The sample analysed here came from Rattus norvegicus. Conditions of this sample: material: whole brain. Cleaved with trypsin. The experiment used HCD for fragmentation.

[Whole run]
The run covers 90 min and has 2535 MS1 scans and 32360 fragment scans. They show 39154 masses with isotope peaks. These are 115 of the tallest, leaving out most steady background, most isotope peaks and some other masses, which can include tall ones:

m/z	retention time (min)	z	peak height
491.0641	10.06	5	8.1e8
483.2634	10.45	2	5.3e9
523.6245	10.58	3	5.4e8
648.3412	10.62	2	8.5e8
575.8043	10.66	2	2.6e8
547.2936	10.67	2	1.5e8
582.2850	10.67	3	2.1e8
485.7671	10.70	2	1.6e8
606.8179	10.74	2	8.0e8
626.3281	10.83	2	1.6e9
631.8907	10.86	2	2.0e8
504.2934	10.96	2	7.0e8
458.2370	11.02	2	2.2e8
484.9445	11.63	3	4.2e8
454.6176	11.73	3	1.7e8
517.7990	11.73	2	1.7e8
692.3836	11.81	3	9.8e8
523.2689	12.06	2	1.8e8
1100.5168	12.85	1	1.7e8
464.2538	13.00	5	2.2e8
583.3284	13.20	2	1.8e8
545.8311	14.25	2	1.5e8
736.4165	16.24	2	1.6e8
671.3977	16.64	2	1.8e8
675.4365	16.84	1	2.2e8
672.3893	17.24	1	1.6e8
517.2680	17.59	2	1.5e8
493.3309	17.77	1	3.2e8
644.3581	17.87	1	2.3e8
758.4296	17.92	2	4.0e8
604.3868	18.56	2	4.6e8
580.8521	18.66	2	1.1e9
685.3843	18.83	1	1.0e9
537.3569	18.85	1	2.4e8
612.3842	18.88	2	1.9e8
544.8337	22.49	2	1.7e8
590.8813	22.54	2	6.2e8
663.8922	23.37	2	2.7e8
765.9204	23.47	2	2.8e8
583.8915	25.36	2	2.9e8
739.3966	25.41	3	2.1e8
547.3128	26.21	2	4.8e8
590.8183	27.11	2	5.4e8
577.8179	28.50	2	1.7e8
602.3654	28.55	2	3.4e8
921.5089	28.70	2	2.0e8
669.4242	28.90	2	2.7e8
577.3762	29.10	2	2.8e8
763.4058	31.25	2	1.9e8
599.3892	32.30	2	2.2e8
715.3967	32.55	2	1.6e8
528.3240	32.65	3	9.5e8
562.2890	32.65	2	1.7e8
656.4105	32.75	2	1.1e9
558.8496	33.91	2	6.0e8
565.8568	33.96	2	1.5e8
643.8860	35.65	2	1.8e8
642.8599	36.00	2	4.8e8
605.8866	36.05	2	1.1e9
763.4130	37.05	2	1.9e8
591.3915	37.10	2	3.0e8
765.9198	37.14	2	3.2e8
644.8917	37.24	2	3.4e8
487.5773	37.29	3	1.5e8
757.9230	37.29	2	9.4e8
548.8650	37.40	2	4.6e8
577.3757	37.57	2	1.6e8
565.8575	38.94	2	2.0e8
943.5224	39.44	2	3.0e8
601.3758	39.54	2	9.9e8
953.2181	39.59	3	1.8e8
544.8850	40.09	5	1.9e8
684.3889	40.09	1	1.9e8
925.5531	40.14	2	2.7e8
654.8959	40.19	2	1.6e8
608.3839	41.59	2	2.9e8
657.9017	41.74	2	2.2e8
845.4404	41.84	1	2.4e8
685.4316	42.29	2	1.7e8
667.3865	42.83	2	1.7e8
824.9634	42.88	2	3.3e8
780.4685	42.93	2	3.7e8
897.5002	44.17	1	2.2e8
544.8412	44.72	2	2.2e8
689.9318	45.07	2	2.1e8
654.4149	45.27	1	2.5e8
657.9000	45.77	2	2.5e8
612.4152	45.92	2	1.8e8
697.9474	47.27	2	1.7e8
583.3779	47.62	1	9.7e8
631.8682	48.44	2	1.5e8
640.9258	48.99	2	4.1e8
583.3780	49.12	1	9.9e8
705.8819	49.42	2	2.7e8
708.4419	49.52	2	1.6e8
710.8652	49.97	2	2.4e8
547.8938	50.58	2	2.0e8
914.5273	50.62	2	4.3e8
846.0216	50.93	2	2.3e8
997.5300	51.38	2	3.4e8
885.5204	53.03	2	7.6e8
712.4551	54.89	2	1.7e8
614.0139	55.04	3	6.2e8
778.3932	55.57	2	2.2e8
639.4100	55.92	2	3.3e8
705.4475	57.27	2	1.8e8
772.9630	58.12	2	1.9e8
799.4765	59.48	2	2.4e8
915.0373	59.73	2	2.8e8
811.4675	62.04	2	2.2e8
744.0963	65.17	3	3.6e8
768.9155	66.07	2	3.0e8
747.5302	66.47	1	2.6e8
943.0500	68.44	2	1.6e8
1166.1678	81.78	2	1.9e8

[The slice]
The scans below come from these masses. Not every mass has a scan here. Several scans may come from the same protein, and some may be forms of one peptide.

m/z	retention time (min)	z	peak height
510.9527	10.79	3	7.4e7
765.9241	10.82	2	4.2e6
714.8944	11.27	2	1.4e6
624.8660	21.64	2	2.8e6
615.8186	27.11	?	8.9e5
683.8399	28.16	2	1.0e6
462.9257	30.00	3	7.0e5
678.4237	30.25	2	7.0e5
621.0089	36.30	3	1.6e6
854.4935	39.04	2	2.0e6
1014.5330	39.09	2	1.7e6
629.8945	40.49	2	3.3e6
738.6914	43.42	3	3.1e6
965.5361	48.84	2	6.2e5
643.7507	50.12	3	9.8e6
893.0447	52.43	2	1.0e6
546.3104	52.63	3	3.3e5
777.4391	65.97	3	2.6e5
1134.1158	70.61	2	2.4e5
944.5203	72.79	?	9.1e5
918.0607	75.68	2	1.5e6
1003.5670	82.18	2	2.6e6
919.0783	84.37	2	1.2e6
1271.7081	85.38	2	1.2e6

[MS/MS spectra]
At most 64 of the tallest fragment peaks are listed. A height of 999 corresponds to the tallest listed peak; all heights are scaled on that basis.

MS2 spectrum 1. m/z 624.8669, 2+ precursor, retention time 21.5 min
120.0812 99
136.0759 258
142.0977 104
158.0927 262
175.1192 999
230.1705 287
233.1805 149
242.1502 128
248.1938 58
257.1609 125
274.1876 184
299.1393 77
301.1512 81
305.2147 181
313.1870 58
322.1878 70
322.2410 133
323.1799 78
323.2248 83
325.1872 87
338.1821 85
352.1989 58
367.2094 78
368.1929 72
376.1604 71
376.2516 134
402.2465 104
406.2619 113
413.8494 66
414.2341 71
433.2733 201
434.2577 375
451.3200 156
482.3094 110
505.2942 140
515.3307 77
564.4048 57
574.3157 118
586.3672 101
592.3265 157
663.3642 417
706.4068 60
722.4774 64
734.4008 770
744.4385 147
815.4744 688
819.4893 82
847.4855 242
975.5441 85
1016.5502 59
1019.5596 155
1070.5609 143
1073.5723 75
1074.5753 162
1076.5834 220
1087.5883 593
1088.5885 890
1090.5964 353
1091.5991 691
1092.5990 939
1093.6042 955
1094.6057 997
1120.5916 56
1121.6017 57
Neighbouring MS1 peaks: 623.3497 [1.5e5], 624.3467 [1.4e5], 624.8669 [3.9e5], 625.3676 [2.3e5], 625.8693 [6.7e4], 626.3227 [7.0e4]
Peptide candidates:
- (tmtpro)-EASAALQVR	firm
Assigned peaks:
175.1192: y1+
274.1876: y2+
402.2465: y3+
515.3307: y4+
586.3672: y5+
744.4385: y7+
815.4744: y8+
434.2577: b1+
505.2942: b2+
592.3265: b3+
663.3642: b4+
734.4008: b5+
847.4855: b6+
975.5441: b7+
158.0927: y1-NH3+
257.1609: y2-NH3+
574.3157: b3-H2O+
406.2619: a1+
706.4068: a5+
819.4893: a6+
301.1512: internal-ASAA
313.1870: internal-ALQ
305.2147: tag ion

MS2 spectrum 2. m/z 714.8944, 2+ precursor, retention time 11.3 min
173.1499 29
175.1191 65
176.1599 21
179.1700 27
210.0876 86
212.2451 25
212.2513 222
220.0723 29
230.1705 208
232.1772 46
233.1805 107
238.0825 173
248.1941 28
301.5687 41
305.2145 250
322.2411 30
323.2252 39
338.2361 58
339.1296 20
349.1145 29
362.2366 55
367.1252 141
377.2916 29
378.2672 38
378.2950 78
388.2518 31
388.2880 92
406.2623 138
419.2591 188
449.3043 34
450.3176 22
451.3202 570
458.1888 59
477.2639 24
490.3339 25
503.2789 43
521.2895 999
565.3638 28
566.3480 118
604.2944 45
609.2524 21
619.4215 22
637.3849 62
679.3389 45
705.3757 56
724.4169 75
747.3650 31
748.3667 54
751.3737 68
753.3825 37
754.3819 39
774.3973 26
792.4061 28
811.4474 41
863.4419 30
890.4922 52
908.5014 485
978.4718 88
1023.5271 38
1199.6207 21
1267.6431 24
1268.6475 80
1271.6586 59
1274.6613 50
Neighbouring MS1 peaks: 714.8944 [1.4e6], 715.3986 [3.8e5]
Peptide candidates:
- (tmtpro)-TDPSSADK(tmtpro)	firm
Assigned peaks:
451.3202: y1+
566.3480: y2+
637.3849: y3+
724.4169: y4+
811.4474: y5+
908.5014: y6+
1023.5271: y7+
406.2623: b1+
521.2895: b2+
705.3757: b4+
792.4061: b5+
863.4419: b6+
978.4718: b7+
890.4922: y6-H2O+
503.2789: b2-H2O+
774.3973: b5-H2O+
378.2672: a1+
458.1888: internal-PSSAD
305.2145: tag ion

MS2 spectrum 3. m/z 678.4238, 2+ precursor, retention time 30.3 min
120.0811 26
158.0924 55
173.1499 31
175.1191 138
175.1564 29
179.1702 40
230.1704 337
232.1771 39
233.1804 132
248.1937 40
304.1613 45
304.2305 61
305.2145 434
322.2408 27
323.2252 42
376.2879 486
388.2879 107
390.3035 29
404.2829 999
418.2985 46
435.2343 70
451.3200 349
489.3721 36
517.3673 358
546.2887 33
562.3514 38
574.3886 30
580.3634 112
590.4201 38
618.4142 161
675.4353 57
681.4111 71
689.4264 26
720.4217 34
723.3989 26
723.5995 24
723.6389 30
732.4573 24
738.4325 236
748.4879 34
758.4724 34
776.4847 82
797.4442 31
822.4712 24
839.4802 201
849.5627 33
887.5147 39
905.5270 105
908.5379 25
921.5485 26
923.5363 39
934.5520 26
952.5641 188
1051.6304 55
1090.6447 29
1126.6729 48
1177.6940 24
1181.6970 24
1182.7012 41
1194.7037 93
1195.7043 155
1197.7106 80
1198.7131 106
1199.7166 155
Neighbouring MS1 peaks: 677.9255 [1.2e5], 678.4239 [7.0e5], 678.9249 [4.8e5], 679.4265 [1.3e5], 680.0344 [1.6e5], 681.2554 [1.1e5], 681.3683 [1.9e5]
Peptide candidates:
- (tmtpro)-VLTGTEK(tmtpro)	firm
Assigned peaks:
451.3200: y1+
580.3634: y2+
681.4111: y3+
738.4325: y4+
839.4802: y5+
952.5641: y6+
404.2829: b1+
517.3673: b2+
618.4142: b3+
675.4353: b4+
776.4847: b5+
905.5270: b6+
562.3514: y2-H2O+
720.4217: y4-H2O+
934.5520: y6-H2O+
758.4724: b5-H2O+
887.5147: b6-H2O+
376.2879: a1+
489.3721: a2+
590.4201: a3+
748.4879: a5+
305.2145: tag ion

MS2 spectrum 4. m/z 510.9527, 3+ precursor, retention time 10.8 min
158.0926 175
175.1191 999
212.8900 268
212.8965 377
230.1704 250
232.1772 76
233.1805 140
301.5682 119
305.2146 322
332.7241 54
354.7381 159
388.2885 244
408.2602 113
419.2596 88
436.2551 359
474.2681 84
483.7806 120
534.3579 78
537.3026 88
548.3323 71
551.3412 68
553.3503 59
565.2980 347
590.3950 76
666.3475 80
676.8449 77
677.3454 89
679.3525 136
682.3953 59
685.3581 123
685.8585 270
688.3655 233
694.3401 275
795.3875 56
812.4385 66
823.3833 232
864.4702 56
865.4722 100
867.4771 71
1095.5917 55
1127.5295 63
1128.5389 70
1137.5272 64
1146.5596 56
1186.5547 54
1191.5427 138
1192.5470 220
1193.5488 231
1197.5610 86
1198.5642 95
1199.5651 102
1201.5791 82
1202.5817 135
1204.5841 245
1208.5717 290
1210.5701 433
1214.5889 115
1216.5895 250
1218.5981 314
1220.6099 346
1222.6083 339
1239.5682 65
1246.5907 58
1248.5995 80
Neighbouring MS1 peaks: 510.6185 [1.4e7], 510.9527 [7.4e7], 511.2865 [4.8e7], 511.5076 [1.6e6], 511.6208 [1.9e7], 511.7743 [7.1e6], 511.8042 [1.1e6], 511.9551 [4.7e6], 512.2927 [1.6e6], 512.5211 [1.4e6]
Peptide candidates:
- (tmtpro)-MEEETK(tmtpro)R	firm
Assigned peaks:
175.1191: y1+
354.7381: y3++
419.2596: y4++
483.7806: y5++
1095.5917: y6+
436.2551: b1+
565.2980: b2+
694.3401: b3+
823.3833: b4+
158.0926: y1-NH3+
590.3950: y2-NH3+
408.2602: a1+
537.3026: a2+
666.3475: a3+
795.3875: a4+
305.2146: tag ion

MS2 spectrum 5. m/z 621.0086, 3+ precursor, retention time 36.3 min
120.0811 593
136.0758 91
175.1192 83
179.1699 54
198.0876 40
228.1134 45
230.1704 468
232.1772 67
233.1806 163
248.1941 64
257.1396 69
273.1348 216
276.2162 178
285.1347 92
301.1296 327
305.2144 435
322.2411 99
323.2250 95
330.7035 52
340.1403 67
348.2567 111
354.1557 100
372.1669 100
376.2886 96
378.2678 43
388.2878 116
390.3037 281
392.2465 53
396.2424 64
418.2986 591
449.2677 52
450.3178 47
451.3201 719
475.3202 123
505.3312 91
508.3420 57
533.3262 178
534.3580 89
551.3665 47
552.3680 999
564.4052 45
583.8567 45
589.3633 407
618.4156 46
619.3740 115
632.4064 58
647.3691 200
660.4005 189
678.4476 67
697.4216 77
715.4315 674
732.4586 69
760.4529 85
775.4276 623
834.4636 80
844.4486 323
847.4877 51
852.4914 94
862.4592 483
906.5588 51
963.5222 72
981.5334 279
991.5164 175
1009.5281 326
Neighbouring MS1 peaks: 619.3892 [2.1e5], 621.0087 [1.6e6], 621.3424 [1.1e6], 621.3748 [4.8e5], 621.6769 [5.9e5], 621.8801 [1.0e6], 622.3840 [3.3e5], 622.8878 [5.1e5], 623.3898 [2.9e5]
Peptide candidates:
- (tmtpro)-LGNADSFHYTK(tmtpro)	firm
Assigned peaks:
451.3201: y1+
552.3680: y2+
715.4315: y3+
852.4914: y4+
418.2986: b1+
475.3202: b2+
589.3633: b3+
660.4005: b4+
775.4276: b5+
862.4592: b6+
1009.5281: b7+
534.3580: y2-H2O+
697.4216: y3-H2O+
844.4486: b6-H2O+
991.5164: b7-H2O+
390.3037: a1+
632.4064: a4+
834.4636: a6+
981.5334: a7+
257.1396: internal-FH-CO
273.1348: internal-HY-CO
285.1347: internal-FH
301.1296: internal-HY
354.1557: internal-SFH-H2O
372.1669: internal-SFH
120.0811: immonium F
136.0758: immonium Y
305.2144: tag ion

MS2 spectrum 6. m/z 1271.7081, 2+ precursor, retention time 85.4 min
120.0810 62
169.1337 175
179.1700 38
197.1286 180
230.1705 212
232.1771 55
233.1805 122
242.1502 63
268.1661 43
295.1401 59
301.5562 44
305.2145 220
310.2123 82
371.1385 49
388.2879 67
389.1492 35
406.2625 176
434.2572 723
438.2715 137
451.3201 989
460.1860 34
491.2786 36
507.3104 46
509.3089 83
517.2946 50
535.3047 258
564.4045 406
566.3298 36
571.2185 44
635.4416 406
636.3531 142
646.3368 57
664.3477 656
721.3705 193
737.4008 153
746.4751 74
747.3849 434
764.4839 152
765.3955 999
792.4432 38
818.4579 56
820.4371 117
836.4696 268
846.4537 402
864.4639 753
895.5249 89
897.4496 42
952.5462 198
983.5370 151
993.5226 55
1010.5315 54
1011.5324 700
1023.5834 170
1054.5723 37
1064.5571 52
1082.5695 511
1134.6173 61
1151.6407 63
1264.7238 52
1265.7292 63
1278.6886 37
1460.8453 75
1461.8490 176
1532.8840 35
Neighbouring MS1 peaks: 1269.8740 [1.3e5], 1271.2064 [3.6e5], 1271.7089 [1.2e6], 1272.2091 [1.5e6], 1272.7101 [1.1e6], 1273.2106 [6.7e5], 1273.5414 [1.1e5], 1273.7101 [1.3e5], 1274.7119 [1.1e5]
Peptide candidates:
- (tmtpro)-ETETVFAPVIQAGMEALK(tmtpro)	firm
Assigned peaks:
451.3201: y1+
564.4045: y2+
635.4416: y3+
764.4839: y4+
895.5249: y5+
952.5462: y6+
1023.5834: y7+
1151.6407: y8+
1264.7238: y9+
1460.8453: y11+
434.2572: b1+
535.3047: b2+
664.3477: b3+
765.3955: b4+
864.4639: b5+
1011.5324: b6+
1082.5695: b7+
1278.6886: b9+
746.4751: y4-H2O+
1134.6173: y8-NH3+
517.2946: b2-H2O+
646.3368: b3-H2O+
747.3849: b4-H2O+
846.4537: b5-H2O+
993.5226: b6-H2O+
1064.5571: b7-H2O+
406.2625: a1+
507.3104: a2+
636.3531: a3+
737.4008: a4+
836.4696: a5+
983.5370: a6+
1054.5723: a7+
169.1337: internal-PV-CO
197.1286: internal-PV
242.1502: internal-IQ
268.1661: internal-APV
310.2123: internal-PVI
389.1492: internal-AGME
438.2715: internal-PVIQ
509.3089: internal-PVIQA
566.3298: internal-PVIQAG
120.0810: immonium F
305.2145: tag ion
1265.7292: y9+ iso1

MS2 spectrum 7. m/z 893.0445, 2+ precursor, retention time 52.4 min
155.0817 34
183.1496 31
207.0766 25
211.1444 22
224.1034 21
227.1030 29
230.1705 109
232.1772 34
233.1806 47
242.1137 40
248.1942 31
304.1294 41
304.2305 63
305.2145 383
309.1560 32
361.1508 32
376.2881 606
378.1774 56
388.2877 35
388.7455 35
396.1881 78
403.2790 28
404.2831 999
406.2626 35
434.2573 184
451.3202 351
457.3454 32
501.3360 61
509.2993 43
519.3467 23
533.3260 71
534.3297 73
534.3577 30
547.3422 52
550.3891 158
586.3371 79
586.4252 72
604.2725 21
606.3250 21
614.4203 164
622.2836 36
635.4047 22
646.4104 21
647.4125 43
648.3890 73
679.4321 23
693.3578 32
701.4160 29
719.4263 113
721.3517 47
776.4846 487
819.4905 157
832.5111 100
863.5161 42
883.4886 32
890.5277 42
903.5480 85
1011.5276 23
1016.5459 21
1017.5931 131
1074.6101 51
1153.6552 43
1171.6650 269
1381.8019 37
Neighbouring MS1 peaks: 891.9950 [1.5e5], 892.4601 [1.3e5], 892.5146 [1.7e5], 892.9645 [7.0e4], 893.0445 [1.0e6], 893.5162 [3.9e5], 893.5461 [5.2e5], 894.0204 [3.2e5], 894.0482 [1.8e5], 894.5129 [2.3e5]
Peptide candidates:
- (tmtpro)-VPLPGPGSPEVK(tmtpro)	firm
Assigned peaks:
451.3202: y1+
550.3891: y2+
679.4321: y3+
776.4846: y4+
863.5161: y5+
1017.5931: y7+
509.2993: y7++
1074.6101: y8+
1171.6650: y9+
586.3371: y9++
1381.8019: y11+
404.2831: b1+
501.3360: b2+
614.4203: b3+
1153.6552: y9-H2O+
376.2881: a1+
586.4252: a3+
155.0817: internal-PG
183.1496: internal-PL-CO
211.1444: internal-PL
224.1034: internal-PGS-H2O
227.1030: internal-PE
242.1137: internal-PGS
309.1560: internal-PGPG
396.1881: internal-PGPGS
305.2145: tag ion
Likely interfering peptide: (tmtpro)-EITALAPSTM(ox)K(tmtpro) (2+, m/z 893.52): b2+ 547.3422, b3+ 648.3890, b4+ 719.4263, b5+ 832.5111, y5+ 883.4886, b6+ 903.5480

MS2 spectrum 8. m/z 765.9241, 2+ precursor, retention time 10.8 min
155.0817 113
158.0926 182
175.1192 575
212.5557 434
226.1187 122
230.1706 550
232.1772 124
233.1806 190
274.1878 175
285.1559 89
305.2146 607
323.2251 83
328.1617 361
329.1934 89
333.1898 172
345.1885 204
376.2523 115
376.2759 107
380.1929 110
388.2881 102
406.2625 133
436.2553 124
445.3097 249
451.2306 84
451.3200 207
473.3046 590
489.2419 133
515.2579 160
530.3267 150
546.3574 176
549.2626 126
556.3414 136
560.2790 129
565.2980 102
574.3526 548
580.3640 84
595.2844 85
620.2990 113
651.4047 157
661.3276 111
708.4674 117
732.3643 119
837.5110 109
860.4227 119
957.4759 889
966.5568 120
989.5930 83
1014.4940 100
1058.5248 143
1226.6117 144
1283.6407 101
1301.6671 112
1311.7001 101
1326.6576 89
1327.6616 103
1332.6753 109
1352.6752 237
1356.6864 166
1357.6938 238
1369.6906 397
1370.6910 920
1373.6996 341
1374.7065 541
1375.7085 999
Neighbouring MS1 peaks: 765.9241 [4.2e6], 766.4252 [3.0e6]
Same neutral mass as scan 4, at another charge and at about the same time. Shared peaks include that scan's b1+, b2+ and y1+.
Peptide candidates:
- (tmtpro)-MEEETK(tmtpro)R	good
Assigned peaks:
175.1192: y1+
708.4674: y3+
837.5110: y4+
966.5568: y5+
436.2553: b1+
565.2980: b2+
158.0926: y1-NH3+
305.2146: tag ion

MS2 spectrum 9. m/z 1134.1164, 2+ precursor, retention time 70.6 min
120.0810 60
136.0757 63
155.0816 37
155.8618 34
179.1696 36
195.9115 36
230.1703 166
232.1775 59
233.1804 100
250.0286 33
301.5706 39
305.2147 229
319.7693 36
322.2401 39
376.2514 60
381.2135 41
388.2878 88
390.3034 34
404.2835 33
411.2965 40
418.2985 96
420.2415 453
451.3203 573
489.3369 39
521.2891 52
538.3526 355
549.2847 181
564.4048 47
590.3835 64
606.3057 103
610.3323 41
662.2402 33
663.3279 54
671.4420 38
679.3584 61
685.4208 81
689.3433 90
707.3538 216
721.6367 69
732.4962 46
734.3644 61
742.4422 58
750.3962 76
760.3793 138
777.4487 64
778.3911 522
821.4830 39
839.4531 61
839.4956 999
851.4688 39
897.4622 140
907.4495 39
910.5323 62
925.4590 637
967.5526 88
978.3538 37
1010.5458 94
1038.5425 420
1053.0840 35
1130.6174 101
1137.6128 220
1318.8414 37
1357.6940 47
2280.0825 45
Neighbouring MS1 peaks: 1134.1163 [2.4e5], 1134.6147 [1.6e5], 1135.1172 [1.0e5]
Peptide candidates:
- (tmtpro)-DEGTAFLVYGAPGFSK(tmtpro)	firm
Assigned peaks:
451.3203: y1+
538.3526: y2+
685.4208: y3+
742.4422: y4+
839.4956: y5+
910.5323: y6+
967.5526: y7+
1130.6174: y8+
420.2415: b1+
549.2847: b2+
606.3057: b3+
707.3538: b4+
778.3911: b5+
925.4590: b6+
1038.5425: b7+
1137.6128: b8+
1357.6940: b10+
821.4830: y5-H2O+
851.4688: y14-NH3++
689.3433: b4-H2O+
760.3793: b5-H2O+
907.4495: b6-H2O+
521.2891: a2+
679.3584: a4+
750.3962: a5+
897.4622: a6+
1010.5458: a7+
155.0816: internal-PG
120.0810: immonium F
136.0757: immonium Y
305.2147: tag ion

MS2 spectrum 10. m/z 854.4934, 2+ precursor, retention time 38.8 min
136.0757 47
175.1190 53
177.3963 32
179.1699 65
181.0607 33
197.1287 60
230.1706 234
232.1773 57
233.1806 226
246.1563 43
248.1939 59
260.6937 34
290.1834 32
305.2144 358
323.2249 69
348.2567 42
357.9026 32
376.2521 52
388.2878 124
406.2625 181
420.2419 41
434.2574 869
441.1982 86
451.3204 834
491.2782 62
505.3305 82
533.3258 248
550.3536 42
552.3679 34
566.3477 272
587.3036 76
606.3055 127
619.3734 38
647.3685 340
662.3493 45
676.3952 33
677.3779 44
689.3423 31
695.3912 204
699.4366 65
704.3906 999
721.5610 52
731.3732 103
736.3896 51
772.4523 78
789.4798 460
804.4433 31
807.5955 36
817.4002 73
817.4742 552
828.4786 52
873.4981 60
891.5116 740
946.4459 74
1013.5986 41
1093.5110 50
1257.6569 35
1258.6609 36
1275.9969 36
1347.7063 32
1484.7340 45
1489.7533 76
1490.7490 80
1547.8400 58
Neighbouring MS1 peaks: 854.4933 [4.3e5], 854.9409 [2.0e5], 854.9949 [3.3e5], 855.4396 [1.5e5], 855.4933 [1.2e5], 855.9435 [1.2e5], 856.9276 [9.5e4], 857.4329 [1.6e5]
Peptide candidates:
- (tmtpro)-EVNGIPVEDK(tmtpro)	firm
Assigned peaks:
451.3204: y1+
566.3477: y2+
695.3912: y3+
891.5116: y5+
434.2574: b1+
533.3258: b2+
647.3685: b3+
704.3906: b4+
817.4742: b5+
1013.5986: b7+
1257.6569: b9+
677.3779: y3-H2O+
873.4981: y5-H2O+
406.2625: a1+
505.3305: a2+
619.3734: a3+
676.3952: a4+
789.4798: a5+
197.1287: internal-PV
441.1982: internal-PVED
305.2144: tag ion
1258.6609: b9+ iso1

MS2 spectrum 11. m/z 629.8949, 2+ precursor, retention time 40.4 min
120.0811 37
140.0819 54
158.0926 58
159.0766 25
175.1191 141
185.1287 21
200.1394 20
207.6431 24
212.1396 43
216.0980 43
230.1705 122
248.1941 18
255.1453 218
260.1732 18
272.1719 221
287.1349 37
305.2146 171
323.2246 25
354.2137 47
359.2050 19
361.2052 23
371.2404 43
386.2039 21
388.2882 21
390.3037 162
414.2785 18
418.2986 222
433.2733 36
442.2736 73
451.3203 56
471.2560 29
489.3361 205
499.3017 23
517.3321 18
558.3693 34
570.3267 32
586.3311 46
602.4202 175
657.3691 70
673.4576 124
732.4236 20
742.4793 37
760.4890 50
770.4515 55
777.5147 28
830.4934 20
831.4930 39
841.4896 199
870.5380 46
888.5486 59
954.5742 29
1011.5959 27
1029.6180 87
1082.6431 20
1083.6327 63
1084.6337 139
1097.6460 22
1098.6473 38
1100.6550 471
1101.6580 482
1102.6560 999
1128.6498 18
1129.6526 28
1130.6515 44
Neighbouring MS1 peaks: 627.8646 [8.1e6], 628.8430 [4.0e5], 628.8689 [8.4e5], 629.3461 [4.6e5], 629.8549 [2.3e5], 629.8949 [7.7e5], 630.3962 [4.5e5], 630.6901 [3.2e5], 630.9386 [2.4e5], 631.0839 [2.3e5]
Peptide candidates:
- (tmtpro)-IALASQVPR	firm
Assigned peaks:
175.1191: y1+
272.1719: y2+
371.2404: y3+
499.3017: y4+
586.3311: y5+
657.3691: y6+
770.4515: y7+
841.4896: y8+
418.2986: b1+
489.3361: b2+
602.4202: b3+
673.4576: b4+
760.4890: b5+
888.5486: b6+
158.0926: y1-NH3+
255.1453: y2-NH3+
354.2137: y3-NH3+
742.4793: b5-H2O+
870.5380: b6-H2O+
390.3037: a1+
287.1349: internal-ASQ
386.2039: internal-ASQV
305.2146: tag ion

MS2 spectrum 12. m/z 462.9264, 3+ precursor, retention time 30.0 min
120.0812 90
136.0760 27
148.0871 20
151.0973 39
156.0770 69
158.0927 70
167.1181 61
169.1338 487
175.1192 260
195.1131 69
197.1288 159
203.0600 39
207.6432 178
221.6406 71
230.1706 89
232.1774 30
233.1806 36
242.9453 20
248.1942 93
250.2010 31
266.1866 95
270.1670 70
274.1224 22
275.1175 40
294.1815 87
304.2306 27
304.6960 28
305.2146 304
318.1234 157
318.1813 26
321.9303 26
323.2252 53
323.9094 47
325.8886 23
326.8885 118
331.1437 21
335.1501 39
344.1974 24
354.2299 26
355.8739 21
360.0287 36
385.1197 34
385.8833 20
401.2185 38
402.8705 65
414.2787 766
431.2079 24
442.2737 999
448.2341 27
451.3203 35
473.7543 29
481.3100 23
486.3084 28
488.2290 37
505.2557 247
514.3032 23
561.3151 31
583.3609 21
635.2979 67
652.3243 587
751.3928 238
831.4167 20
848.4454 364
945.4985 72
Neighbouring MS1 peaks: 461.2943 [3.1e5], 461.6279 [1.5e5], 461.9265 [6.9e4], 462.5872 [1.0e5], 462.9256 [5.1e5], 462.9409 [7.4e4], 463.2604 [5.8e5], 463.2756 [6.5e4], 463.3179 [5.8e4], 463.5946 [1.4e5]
Peptide candidates:
- (tmtpro)-HPPVFGLC(cam)R	firm
Assigned peaks:
175.1192: y1+
335.1501: y2+
448.2341: y3+
505.2557: y4+
652.3243: y5+
751.3928: y6+
848.4454: y7+
945.4985: y8+
442.2737: b1+
221.6406: b1++
270.1670: b2++
158.0927: y1-NH3+
318.1234: y2-NH3+
431.2079: y3-NH3+
488.2290: y4-NH3+
635.2979: y5-NH3+
831.4167: y7-NH3+
414.2787: a1+
167.1181: internal-PP-CO
169.1338: internal-PV-CO
195.1131: internal-PP
197.1288: internal-PV
274.1224: internal-LC(cam)
294.1815: internal-PPV
318.1813: internal-FGL
331.1437: internal-GLC(cam)
344.1974: internal-PVF
401.2185: internal-PVFG
514.3032: internal-PVFGL
120.0812: immonium F
305.2146: tag ion

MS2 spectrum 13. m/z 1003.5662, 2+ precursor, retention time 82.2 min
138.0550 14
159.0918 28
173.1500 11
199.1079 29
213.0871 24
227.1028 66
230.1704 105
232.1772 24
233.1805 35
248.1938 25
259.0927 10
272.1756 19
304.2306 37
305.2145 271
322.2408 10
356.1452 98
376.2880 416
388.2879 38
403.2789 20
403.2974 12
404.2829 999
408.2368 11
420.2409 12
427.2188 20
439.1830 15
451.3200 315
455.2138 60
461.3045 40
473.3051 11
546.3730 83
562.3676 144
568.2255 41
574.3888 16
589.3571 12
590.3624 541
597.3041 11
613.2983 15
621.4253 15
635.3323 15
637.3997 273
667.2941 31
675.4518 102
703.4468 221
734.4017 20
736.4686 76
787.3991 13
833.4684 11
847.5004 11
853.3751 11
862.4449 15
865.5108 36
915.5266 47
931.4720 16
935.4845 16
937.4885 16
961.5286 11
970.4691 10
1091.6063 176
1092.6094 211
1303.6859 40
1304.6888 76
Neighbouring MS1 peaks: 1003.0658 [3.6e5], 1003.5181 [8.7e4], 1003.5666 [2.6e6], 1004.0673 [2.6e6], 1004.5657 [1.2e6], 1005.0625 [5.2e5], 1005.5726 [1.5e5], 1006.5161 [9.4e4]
Peptide candidates:
- (tmtpro)-VWIPDPEEVWK(tmtpro)	firm
Assigned peaks:
451.3200: y1+
637.3997: y2+
736.4686: y3+
865.5108: y4+
1091.6063: y6+
1303.6859: y8+
404.2829: b1+
590.3624: b2+
703.4468: b3+
915.5266: b5+
847.5004: y4-H2O+
376.2880: a1+
562.3676: a2+
675.4518: a3+
199.1079: internal-PE-CO
213.0871: internal-PD
227.1028: internal-PE
259.0927: internal-EE
356.1452: internal-PEE
439.1830: internal-PDPE
455.2138: internal-PEEV
568.2255: internal-PDPEE
667.2941: internal-PDPEEV
159.0918: immonium W
305.2145: tag ion
1092.6094: y6+ iso1

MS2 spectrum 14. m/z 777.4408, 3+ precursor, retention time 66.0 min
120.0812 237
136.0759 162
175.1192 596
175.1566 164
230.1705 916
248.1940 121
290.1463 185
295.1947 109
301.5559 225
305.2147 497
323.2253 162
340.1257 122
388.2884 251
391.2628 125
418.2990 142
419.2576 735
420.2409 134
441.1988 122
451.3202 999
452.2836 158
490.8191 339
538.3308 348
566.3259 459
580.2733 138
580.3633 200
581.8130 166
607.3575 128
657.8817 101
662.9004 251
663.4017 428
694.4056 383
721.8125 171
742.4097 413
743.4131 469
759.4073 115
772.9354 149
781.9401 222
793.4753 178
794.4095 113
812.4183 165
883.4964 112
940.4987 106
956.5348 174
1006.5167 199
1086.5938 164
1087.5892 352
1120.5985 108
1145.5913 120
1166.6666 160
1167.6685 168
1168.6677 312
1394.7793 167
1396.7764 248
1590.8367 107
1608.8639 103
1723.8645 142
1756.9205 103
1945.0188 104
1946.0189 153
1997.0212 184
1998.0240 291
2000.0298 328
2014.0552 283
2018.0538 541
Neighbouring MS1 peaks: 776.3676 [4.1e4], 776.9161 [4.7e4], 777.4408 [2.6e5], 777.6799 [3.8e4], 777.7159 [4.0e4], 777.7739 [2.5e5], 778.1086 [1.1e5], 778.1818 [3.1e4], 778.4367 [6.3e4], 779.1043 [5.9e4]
Peptide candidates:
- (tmtpro)-NFPDLDRIVYVNEK(tmtpro)	firm
Assigned peaks:
451.3202: y1+
580.3633: y2+
694.4056: y3+
793.4753: y4+
956.5348: y5+
662.9004: y8++
419.2576: b1+
566.3259: b2+
1006.5167: b6+
581.8130: b7++
940.4987: b13++
1145.5913: b7-NH3+
391.2628: a1+
538.3308: a2+
441.1988: internal-PDLD
120.0812: immonium F
136.0759: immonium Y
305.2147: tag ion

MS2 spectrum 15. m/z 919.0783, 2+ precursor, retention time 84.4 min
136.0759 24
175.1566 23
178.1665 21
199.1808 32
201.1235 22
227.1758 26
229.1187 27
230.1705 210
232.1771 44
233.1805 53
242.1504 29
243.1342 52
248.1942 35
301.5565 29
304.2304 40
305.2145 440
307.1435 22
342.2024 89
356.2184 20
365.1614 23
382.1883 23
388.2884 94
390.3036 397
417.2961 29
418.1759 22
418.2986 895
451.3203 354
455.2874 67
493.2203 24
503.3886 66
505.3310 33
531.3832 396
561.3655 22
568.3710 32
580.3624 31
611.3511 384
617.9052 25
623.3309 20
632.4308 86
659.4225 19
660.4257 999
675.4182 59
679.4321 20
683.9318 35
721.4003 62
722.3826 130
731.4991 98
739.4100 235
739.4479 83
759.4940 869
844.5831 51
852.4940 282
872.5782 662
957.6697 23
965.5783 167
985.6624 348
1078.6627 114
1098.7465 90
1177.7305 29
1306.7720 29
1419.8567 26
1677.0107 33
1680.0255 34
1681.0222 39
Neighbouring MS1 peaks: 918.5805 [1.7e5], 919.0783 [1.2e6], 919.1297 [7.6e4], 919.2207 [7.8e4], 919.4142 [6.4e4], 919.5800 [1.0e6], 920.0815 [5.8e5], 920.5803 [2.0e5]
Peptide candidates:
- (tmtpro)-LLEVIILQC(cam)K(tmtpro)	firm
Assigned peaks:
451.3203: y1+
611.3511: y2+
739.4100: y3+
852.4940: y4+
965.5783: y5+
1078.6627: y6+
1177.7305: y7+
1306.7720: y8+
1419.8567: y9+
418.2986: b1+
531.3832: b2+
660.4257: b3+
759.4940: b4+
872.5782: b5+
985.6624: b6+
1098.7465: b7+
721.4003: y3-H2O+
722.3826: y3-NH3+
390.3036: a1+
503.3886: a2+
632.4308: a3+
731.4991: a4+
844.5831: a5+
957.6697: a6+
199.1808: internal-II-CO
201.1235: internal-EV-CO
227.1758: internal-II
229.1187: internal-EV
242.1504: internal-LQ
243.1342: internal-LE
342.2024: internal-LEV
455.2874: internal-LEVI
305.2145: tag ion

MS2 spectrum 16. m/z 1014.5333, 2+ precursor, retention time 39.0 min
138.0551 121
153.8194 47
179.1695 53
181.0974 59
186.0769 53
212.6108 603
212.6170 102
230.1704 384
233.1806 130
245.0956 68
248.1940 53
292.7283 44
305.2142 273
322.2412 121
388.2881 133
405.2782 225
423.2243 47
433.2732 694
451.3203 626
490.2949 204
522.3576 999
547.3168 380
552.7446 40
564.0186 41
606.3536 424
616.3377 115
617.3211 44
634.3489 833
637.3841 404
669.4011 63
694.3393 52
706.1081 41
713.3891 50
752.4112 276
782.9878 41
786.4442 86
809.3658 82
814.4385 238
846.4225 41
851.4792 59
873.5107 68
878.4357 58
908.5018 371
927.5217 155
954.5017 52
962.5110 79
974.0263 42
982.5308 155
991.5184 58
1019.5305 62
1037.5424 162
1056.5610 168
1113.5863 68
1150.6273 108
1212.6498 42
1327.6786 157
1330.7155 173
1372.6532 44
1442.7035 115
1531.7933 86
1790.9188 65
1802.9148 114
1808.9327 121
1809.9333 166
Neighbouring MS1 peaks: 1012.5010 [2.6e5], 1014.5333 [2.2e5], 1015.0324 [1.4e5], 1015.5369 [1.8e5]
Peptide candidates:
- (tmtpro)-QGGSPM(ox)IEGVDDAK(tmtpro)	firm
Assigned peaks:
451.3203: y1+
522.3576: y2+
637.3841: y3+
752.4112: y4+
851.4792: y5+
908.5018: y6+
1037.5424: y7+
1150.6273: y8+
433.2732: b1+
490.2949: b2+
547.3168: b3+
634.3489: b4+
878.4357: b6+
991.5184: b7+
1019.5305: y7-H2O+
1330.7155: y10-CH4SO+
1531.7933: y13-CH4SO+
616.3377: b4-H2O+
617.3211: b4-NH3+
713.3891: b5-H2O+
814.4385: b6-CH4SO+
927.5217: b7-CH4SO+
1056.5610: b8-CH4SO+
1113.5863: b9-CH4SO+
1212.6498: b10-CH4SO+
1327.6786: b11-CH4SO+
1442.7035: b12-CH4SO+
405.2782: a1+
606.3536: a4+
982.5308: precursor-CH4SO++
245.0956: internal-PM(ox)
305.2142: tag ion

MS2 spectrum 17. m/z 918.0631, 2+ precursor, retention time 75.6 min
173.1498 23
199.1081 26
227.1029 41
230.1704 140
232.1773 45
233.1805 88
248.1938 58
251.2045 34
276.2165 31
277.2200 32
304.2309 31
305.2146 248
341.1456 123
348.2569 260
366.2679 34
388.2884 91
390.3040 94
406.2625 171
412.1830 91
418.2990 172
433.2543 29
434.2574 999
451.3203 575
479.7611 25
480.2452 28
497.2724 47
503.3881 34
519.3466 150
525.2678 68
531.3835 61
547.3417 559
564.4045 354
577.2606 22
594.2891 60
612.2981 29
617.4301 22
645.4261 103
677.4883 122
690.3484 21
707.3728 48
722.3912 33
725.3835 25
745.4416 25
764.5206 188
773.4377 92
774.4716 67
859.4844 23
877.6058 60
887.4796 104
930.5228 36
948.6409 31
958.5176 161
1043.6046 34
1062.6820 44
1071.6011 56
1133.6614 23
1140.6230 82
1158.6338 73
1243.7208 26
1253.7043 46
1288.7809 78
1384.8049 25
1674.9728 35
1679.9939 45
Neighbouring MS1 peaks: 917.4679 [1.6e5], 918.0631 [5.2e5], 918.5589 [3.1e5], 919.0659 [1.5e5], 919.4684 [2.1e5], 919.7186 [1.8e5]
Peptide candidates:
- (tmtpro)-ELPENALSILK(tmtpro)	firm
Assigned peaks:
451.3203: y1+
564.4045: y2+
677.4883: y3+
764.5206: y4+
877.6058: y5+
948.6409: y6+
1062.6820: y7+
1288.7809: y9+
434.2574: b1+
547.3417: b2+
773.4377: b4+
887.4796: b5+
958.5176: b6+
1071.6011: b7+
1158.6338: b8+
1384.8049: b10+
1140.6230: b8-H2O+
1253.7043: b9-H2O+
406.2625: a1+
519.3466: a2+
745.4416: a4+
859.4844: a5+
930.5228: a6+
1043.6046: a7+
199.1081: internal-PE-CO
227.1029: internal-PE
341.1456: internal-PEN
412.1830: internal-PENA
525.2678: internal-PENAL
612.2981: internal-PENALS
305.2146: tag ion

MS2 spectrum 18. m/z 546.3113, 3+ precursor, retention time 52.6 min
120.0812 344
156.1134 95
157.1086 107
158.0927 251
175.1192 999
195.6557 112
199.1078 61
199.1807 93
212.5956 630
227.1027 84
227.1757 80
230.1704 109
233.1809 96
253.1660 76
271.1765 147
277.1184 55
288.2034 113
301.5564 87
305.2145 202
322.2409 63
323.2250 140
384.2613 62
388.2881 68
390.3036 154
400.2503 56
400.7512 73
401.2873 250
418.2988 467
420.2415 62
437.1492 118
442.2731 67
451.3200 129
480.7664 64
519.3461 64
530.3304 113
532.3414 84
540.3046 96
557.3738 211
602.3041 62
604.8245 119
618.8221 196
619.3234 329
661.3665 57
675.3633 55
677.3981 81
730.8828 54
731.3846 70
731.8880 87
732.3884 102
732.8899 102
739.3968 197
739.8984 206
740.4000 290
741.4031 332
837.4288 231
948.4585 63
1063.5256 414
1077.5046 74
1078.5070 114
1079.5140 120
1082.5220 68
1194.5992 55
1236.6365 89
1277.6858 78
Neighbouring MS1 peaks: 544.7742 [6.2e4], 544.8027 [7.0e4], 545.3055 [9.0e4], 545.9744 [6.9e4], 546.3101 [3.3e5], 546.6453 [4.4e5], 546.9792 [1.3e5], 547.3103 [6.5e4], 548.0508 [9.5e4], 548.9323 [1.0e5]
Peptide candidates:
- (tmtpro)-IRPEC(cam)FELLR	firm
Assigned peaks:
175.1192: y1+
288.2034: y2+
401.2873: y3+
530.3304: y4+
677.3981: y5+
837.4288: y6+
1063.5256: y8+
418.2988: b1+
400.7512: b4++
480.7664: b5++
1236.6365: b7+
618.8221: b7++
675.3633: b8++
157.1086: y1-H2O+
158.0927: y1-NH3+
271.1765: y2-NH3+
384.2613: y3-NH3+
948.4585: y7-H2O+
557.3738: b2-NH3+
390.3036: a1+
540.3046: precursor-H2O+++
199.1078: internal-PE-CO
199.1807: internal-LL-CO
227.1027: internal-PE
227.1757: internal-LL
277.1184: internal-FE
437.1492: internal-EC(cam)F
120.0812: immonium F
305.2145: tag ion

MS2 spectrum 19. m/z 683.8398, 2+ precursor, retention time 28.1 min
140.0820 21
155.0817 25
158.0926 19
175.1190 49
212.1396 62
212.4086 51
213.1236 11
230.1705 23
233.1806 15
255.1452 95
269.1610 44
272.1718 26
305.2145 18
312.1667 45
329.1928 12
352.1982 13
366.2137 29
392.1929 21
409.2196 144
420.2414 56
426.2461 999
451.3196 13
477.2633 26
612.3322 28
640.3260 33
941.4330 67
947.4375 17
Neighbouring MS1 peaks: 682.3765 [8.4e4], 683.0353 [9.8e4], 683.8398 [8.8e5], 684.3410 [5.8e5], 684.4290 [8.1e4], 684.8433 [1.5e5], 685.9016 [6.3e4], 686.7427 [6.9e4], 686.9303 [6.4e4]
Peptide candidates:
- (tmtpro)-DGYWDPGPR	firm
Assigned peaks:
175.1190: y1+
272.1718: y2+
329.1928: y3+
426.2461: y4+
947.4375: y8+
420.2414: b1+
477.2633: b2+
640.3260: b3+
941.4330: b5+
158.0926: y1-NH3+
255.1452: y2-NH3+
312.1667: y3-NH3+
409.2196: y4-NH3+
612.3322: a3+
155.0817: internal-PG
305.2145: tag ion

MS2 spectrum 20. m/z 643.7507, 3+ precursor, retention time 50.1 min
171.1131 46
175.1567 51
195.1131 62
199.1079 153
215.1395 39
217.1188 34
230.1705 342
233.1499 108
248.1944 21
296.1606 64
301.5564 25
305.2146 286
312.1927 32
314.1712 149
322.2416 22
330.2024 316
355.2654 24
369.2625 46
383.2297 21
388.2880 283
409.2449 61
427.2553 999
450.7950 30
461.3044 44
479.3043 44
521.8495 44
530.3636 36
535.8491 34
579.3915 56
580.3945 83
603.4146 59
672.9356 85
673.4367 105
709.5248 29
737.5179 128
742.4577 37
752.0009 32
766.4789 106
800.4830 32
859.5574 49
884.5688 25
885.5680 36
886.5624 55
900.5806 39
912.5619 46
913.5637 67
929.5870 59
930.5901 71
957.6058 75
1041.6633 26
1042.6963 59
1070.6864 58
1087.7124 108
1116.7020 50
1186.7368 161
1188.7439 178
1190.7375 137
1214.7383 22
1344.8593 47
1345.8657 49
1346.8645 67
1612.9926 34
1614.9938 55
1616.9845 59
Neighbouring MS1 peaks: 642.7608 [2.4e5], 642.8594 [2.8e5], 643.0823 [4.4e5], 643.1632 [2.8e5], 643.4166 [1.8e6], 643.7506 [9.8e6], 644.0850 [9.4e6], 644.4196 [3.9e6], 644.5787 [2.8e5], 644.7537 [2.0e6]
Peptide candidates:
- (tmtpro)-K(tmtpro)YGLK(tmtpro)PPTL	firm
Assigned peaks:
233.1499: y2+
330.2024: y3+
427.2553: y4+
859.5574: y5+
737.5179: b1+
369.2625: b1++
900.5806: b2+
450.7950: b2++
957.6058: b3+
479.3043: b3++
1070.6864: b4+
535.8491: b4++
752.0009: b5++
215.1395: y2-H2O+
312.1927: y3-H2O+
409.2449: y4-H2O+
709.5248: a1+
1042.6963: a4+
296.1606: internal-PPT
603.4146: internal-GLK(tmtpro)
766.4789: internal-YGLK(tmtpro)
305.2146: tag ion

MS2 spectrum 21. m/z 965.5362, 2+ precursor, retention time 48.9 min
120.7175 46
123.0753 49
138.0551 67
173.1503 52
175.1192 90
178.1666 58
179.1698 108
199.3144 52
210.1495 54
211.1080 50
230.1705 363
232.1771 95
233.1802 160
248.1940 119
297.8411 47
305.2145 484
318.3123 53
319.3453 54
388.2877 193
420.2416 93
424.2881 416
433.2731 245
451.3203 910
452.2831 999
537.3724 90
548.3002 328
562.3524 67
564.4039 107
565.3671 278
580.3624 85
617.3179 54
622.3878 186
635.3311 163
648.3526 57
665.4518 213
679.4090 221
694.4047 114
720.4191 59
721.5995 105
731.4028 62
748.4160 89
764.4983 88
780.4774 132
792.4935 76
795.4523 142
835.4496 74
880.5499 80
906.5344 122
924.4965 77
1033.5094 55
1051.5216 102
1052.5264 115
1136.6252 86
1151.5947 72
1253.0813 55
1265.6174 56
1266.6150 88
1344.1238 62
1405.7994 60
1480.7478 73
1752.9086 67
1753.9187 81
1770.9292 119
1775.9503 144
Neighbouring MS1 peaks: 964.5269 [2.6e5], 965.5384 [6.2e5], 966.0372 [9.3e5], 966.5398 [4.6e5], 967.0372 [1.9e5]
Peptide candidates:
- (tmtpro)-QDSLSSEVDTLK(tmtpro)	firm
Assigned peaks:
451.3203: y1+
564.4039: y2+
665.4518: y3+
780.4774: y4+
433.2731: b1+
548.3002: b2+
635.3311: b3+
748.4160: b4+
835.4496: b5+
1051.5216: b7+
1265.6174: b9+
617.3179: b3-H2O+
1033.5094: b7-H2O+
720.4191: a4+
305.2145: tag ion
1052.5264: b7+ iso1

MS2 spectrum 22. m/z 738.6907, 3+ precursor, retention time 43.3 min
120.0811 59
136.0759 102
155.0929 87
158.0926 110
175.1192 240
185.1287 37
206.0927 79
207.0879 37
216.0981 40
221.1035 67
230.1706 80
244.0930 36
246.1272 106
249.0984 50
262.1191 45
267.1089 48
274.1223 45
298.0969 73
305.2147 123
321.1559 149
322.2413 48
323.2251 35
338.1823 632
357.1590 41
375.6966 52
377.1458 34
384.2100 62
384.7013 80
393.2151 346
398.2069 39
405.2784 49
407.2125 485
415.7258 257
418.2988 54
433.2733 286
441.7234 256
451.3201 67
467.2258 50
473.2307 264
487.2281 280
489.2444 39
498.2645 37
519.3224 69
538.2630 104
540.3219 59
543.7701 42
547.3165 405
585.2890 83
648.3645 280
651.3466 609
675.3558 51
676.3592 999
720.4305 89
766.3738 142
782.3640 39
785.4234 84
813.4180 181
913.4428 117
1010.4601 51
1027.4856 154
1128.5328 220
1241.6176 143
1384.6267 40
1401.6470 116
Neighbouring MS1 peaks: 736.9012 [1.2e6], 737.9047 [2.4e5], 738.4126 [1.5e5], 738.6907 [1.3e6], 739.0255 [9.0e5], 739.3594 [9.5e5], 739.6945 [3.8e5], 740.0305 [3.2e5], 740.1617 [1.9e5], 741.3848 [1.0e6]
Peptide candidates:
- (tmtpro)-QNEHC(cam)LTNFDLAEYR	firm
Assigned peaks:
175.1192: y1+
338.1823: y2+
467.2258: y3+
538.2630: y4+
651.3466: y5+
766.3738: y6+
913.4428: y7+
1027.4856: y8+
1128.5328: y9+
1241.6176: y10+
1401.6470: y11+
433.2733: b1+
547.3165: b2+
676.3592: b3+
813.4180: b4+
407.2125: b4++
487.2281: b5++
543.7701: b6++
782.3640: b10++
158.0926: y1-NH3+
321.1559: y2-NH3+
1010.4601: y8-NH3+
1384.6267: y11-NH3+
398.2069: b4-H2O++
585.2890: b7-H2O++
405.2784: a1+
519.3224: a2+
648.3645: a3+
785.4234: a4+
185.1287: internal-LA
216.0981: internal-TN
244.0930: internal-NE
246.1272: internal-C(cam)L-CO
249.0984: internal-EH-H2O
262.1191: internal-NF
267.1089: internal-EH
274.1223: internal-C(cam)L
298.0969: internal-HC(cam)
377.1458: internal-NFD
120.0811: immonium F
136.0759: immonium Y
305.2147: tag ion

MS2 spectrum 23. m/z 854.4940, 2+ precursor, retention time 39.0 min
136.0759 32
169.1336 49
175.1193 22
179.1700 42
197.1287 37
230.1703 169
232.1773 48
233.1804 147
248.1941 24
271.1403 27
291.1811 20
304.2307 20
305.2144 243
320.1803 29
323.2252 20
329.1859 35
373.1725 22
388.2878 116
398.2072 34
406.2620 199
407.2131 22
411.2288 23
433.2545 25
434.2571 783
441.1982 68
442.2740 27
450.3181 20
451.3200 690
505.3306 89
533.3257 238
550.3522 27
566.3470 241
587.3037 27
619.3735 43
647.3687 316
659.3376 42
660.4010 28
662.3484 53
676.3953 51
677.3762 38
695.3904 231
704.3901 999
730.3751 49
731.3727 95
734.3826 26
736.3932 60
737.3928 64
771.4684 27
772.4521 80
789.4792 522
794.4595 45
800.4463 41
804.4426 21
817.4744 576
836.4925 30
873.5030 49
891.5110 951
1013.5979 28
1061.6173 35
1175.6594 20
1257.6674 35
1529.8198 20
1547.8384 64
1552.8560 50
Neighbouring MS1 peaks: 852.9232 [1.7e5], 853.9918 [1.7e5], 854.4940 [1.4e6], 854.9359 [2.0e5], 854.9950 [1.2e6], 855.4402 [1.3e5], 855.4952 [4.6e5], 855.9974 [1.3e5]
The same precursor as scan 10 and at about the same time. The peaks in common include that scan's b4+, b5+, b7+, b9+, y1+, y2+, y3+ and y5+.
Peptide candidates:
- (tmtpro)-EVNGIPVEDK(tmtpro)	firm
Assigned peaks:
451.3200: y1+
566.3470: y2+
695.3904: y3+
794.4595: y4+
891.5110: y5+
1061.6173: y7+
1175.6594: y8+
434.2571: b1+
533.3257: b2+
647.3687: b3+
704.3901: b4+
817.4744: b5+
1013.5979: b7+
1257.6674: b9+
677.3762: y3-H2O+
873.5030: y5-H2O+
800.4463: b5-NH3+
406.2620: a1+
505.3306: a2+
619.3735: a3+
676.3953: a4+
789.4792: a5+
169.1336: internal-PV-CO
197.1287: internal-PV
271.1403: internal-VNG
441.1982: internal-PVED
305.2144: tag ion

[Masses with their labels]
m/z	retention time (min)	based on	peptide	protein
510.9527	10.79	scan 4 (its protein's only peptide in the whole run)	(tmtpro)-MEEETK(tmtpro)R	Pitpna (rests on one peptide)
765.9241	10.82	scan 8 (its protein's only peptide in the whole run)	(tmtpro)-MEEETK(tmtpro)R	Pitpna (rests on one peptide)
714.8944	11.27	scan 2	(tmtpro)-TDPSSADK(tmtpro)	Grpel1
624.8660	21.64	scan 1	(tmtpro)-EASAALQVR	Caskin1
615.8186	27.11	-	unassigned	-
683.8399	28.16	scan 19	(tmtpro)-DGYWDPGPR	Abca1
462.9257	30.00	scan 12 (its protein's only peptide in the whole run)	(tmtpro)-HPPVFGLC(cam)R	Hrg (rests on one peptide)
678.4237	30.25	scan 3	(tmtpro)-VLTGTEK(tmtpro)	Abca1
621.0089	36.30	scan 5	(tmtpro)-LGNADSFHYTK(tmtpro)	Myo5a
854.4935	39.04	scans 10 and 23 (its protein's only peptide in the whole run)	(tmtpro)-EVNGIPVEDK(tmtpro)	Mpp7 (rests on one peptide)
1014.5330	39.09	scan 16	(tmtpro)-QGGSPM(ox)IEGVDDAK(tmtpro)	Myo5a
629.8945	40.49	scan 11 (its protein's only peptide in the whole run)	(tmtpro)-IALASQVPR	Sh3gl3 (rests on one peptide)
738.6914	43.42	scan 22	(tmtpro)-QNEHC(cam)LTNFDLAEYR	Myo5a
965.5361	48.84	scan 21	(tmtpro)-QDSLSSEVDTLK(tmtpro)	Golga3
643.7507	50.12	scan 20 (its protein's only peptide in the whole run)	(tmtpro)-K(tmtpro)YGLK(tmtpro)PPTL	Tomm70 (rests on one peptide)
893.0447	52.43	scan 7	(tmtpro)-VPLPGPGSPEVK(tmtpro)	Caskin1
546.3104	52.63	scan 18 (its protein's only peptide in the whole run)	(tmtpro)-IRPEC(cam)FELLR	Rps6kb1 (rests on one peptide)
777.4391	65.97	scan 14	(tmtpro)-NFPDLDRIVYVNEK(tmtpro)	Cpe
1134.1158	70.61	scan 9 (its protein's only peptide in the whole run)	(tmtpro)-DEGTAFLVYGAPGFSK(tmtpro)	Bche (rests on one peptide)
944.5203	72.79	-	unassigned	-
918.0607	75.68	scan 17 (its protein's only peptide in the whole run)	(tmtpro)-ELPENALSILK(tmtpro)	TBC domain-containing protein kinase-like protein (A6HVT6) (rests on one peptide)
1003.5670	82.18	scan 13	(tmtpro)-VWIPDPEEVWK(tmtpro)	Myo5a
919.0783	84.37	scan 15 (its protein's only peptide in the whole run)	(tmtpro)-LLEVIILQC(cam)K(tmtpro)	Ipo7 (rests on one peptide)
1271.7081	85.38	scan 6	(tmtpro)-ETETVFAPVIQAGMEALK(tmtpro)	Sec24c

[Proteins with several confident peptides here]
- Scans 1 and 7: 2 peptides of Caskin-1 (Caskin1, Q8VHK2). These scans cover residues 279-287 and 1251-1262 of its 1430 residues.
- Scans 3 and 19: 2 peptides of P-type phospholipid transporter (Abca1, A0A8I5ZLK5). These scans cover residues 571-579 and 607-613 of its 2263 residues.
- Scans 5, 13, 16 and 22: 4 peptides of Unconventional myosin-Va (Myo5a, Q9QYF3). These scans cover residues 13-23, 279-303 and 1558-1572 of its 1828 residues.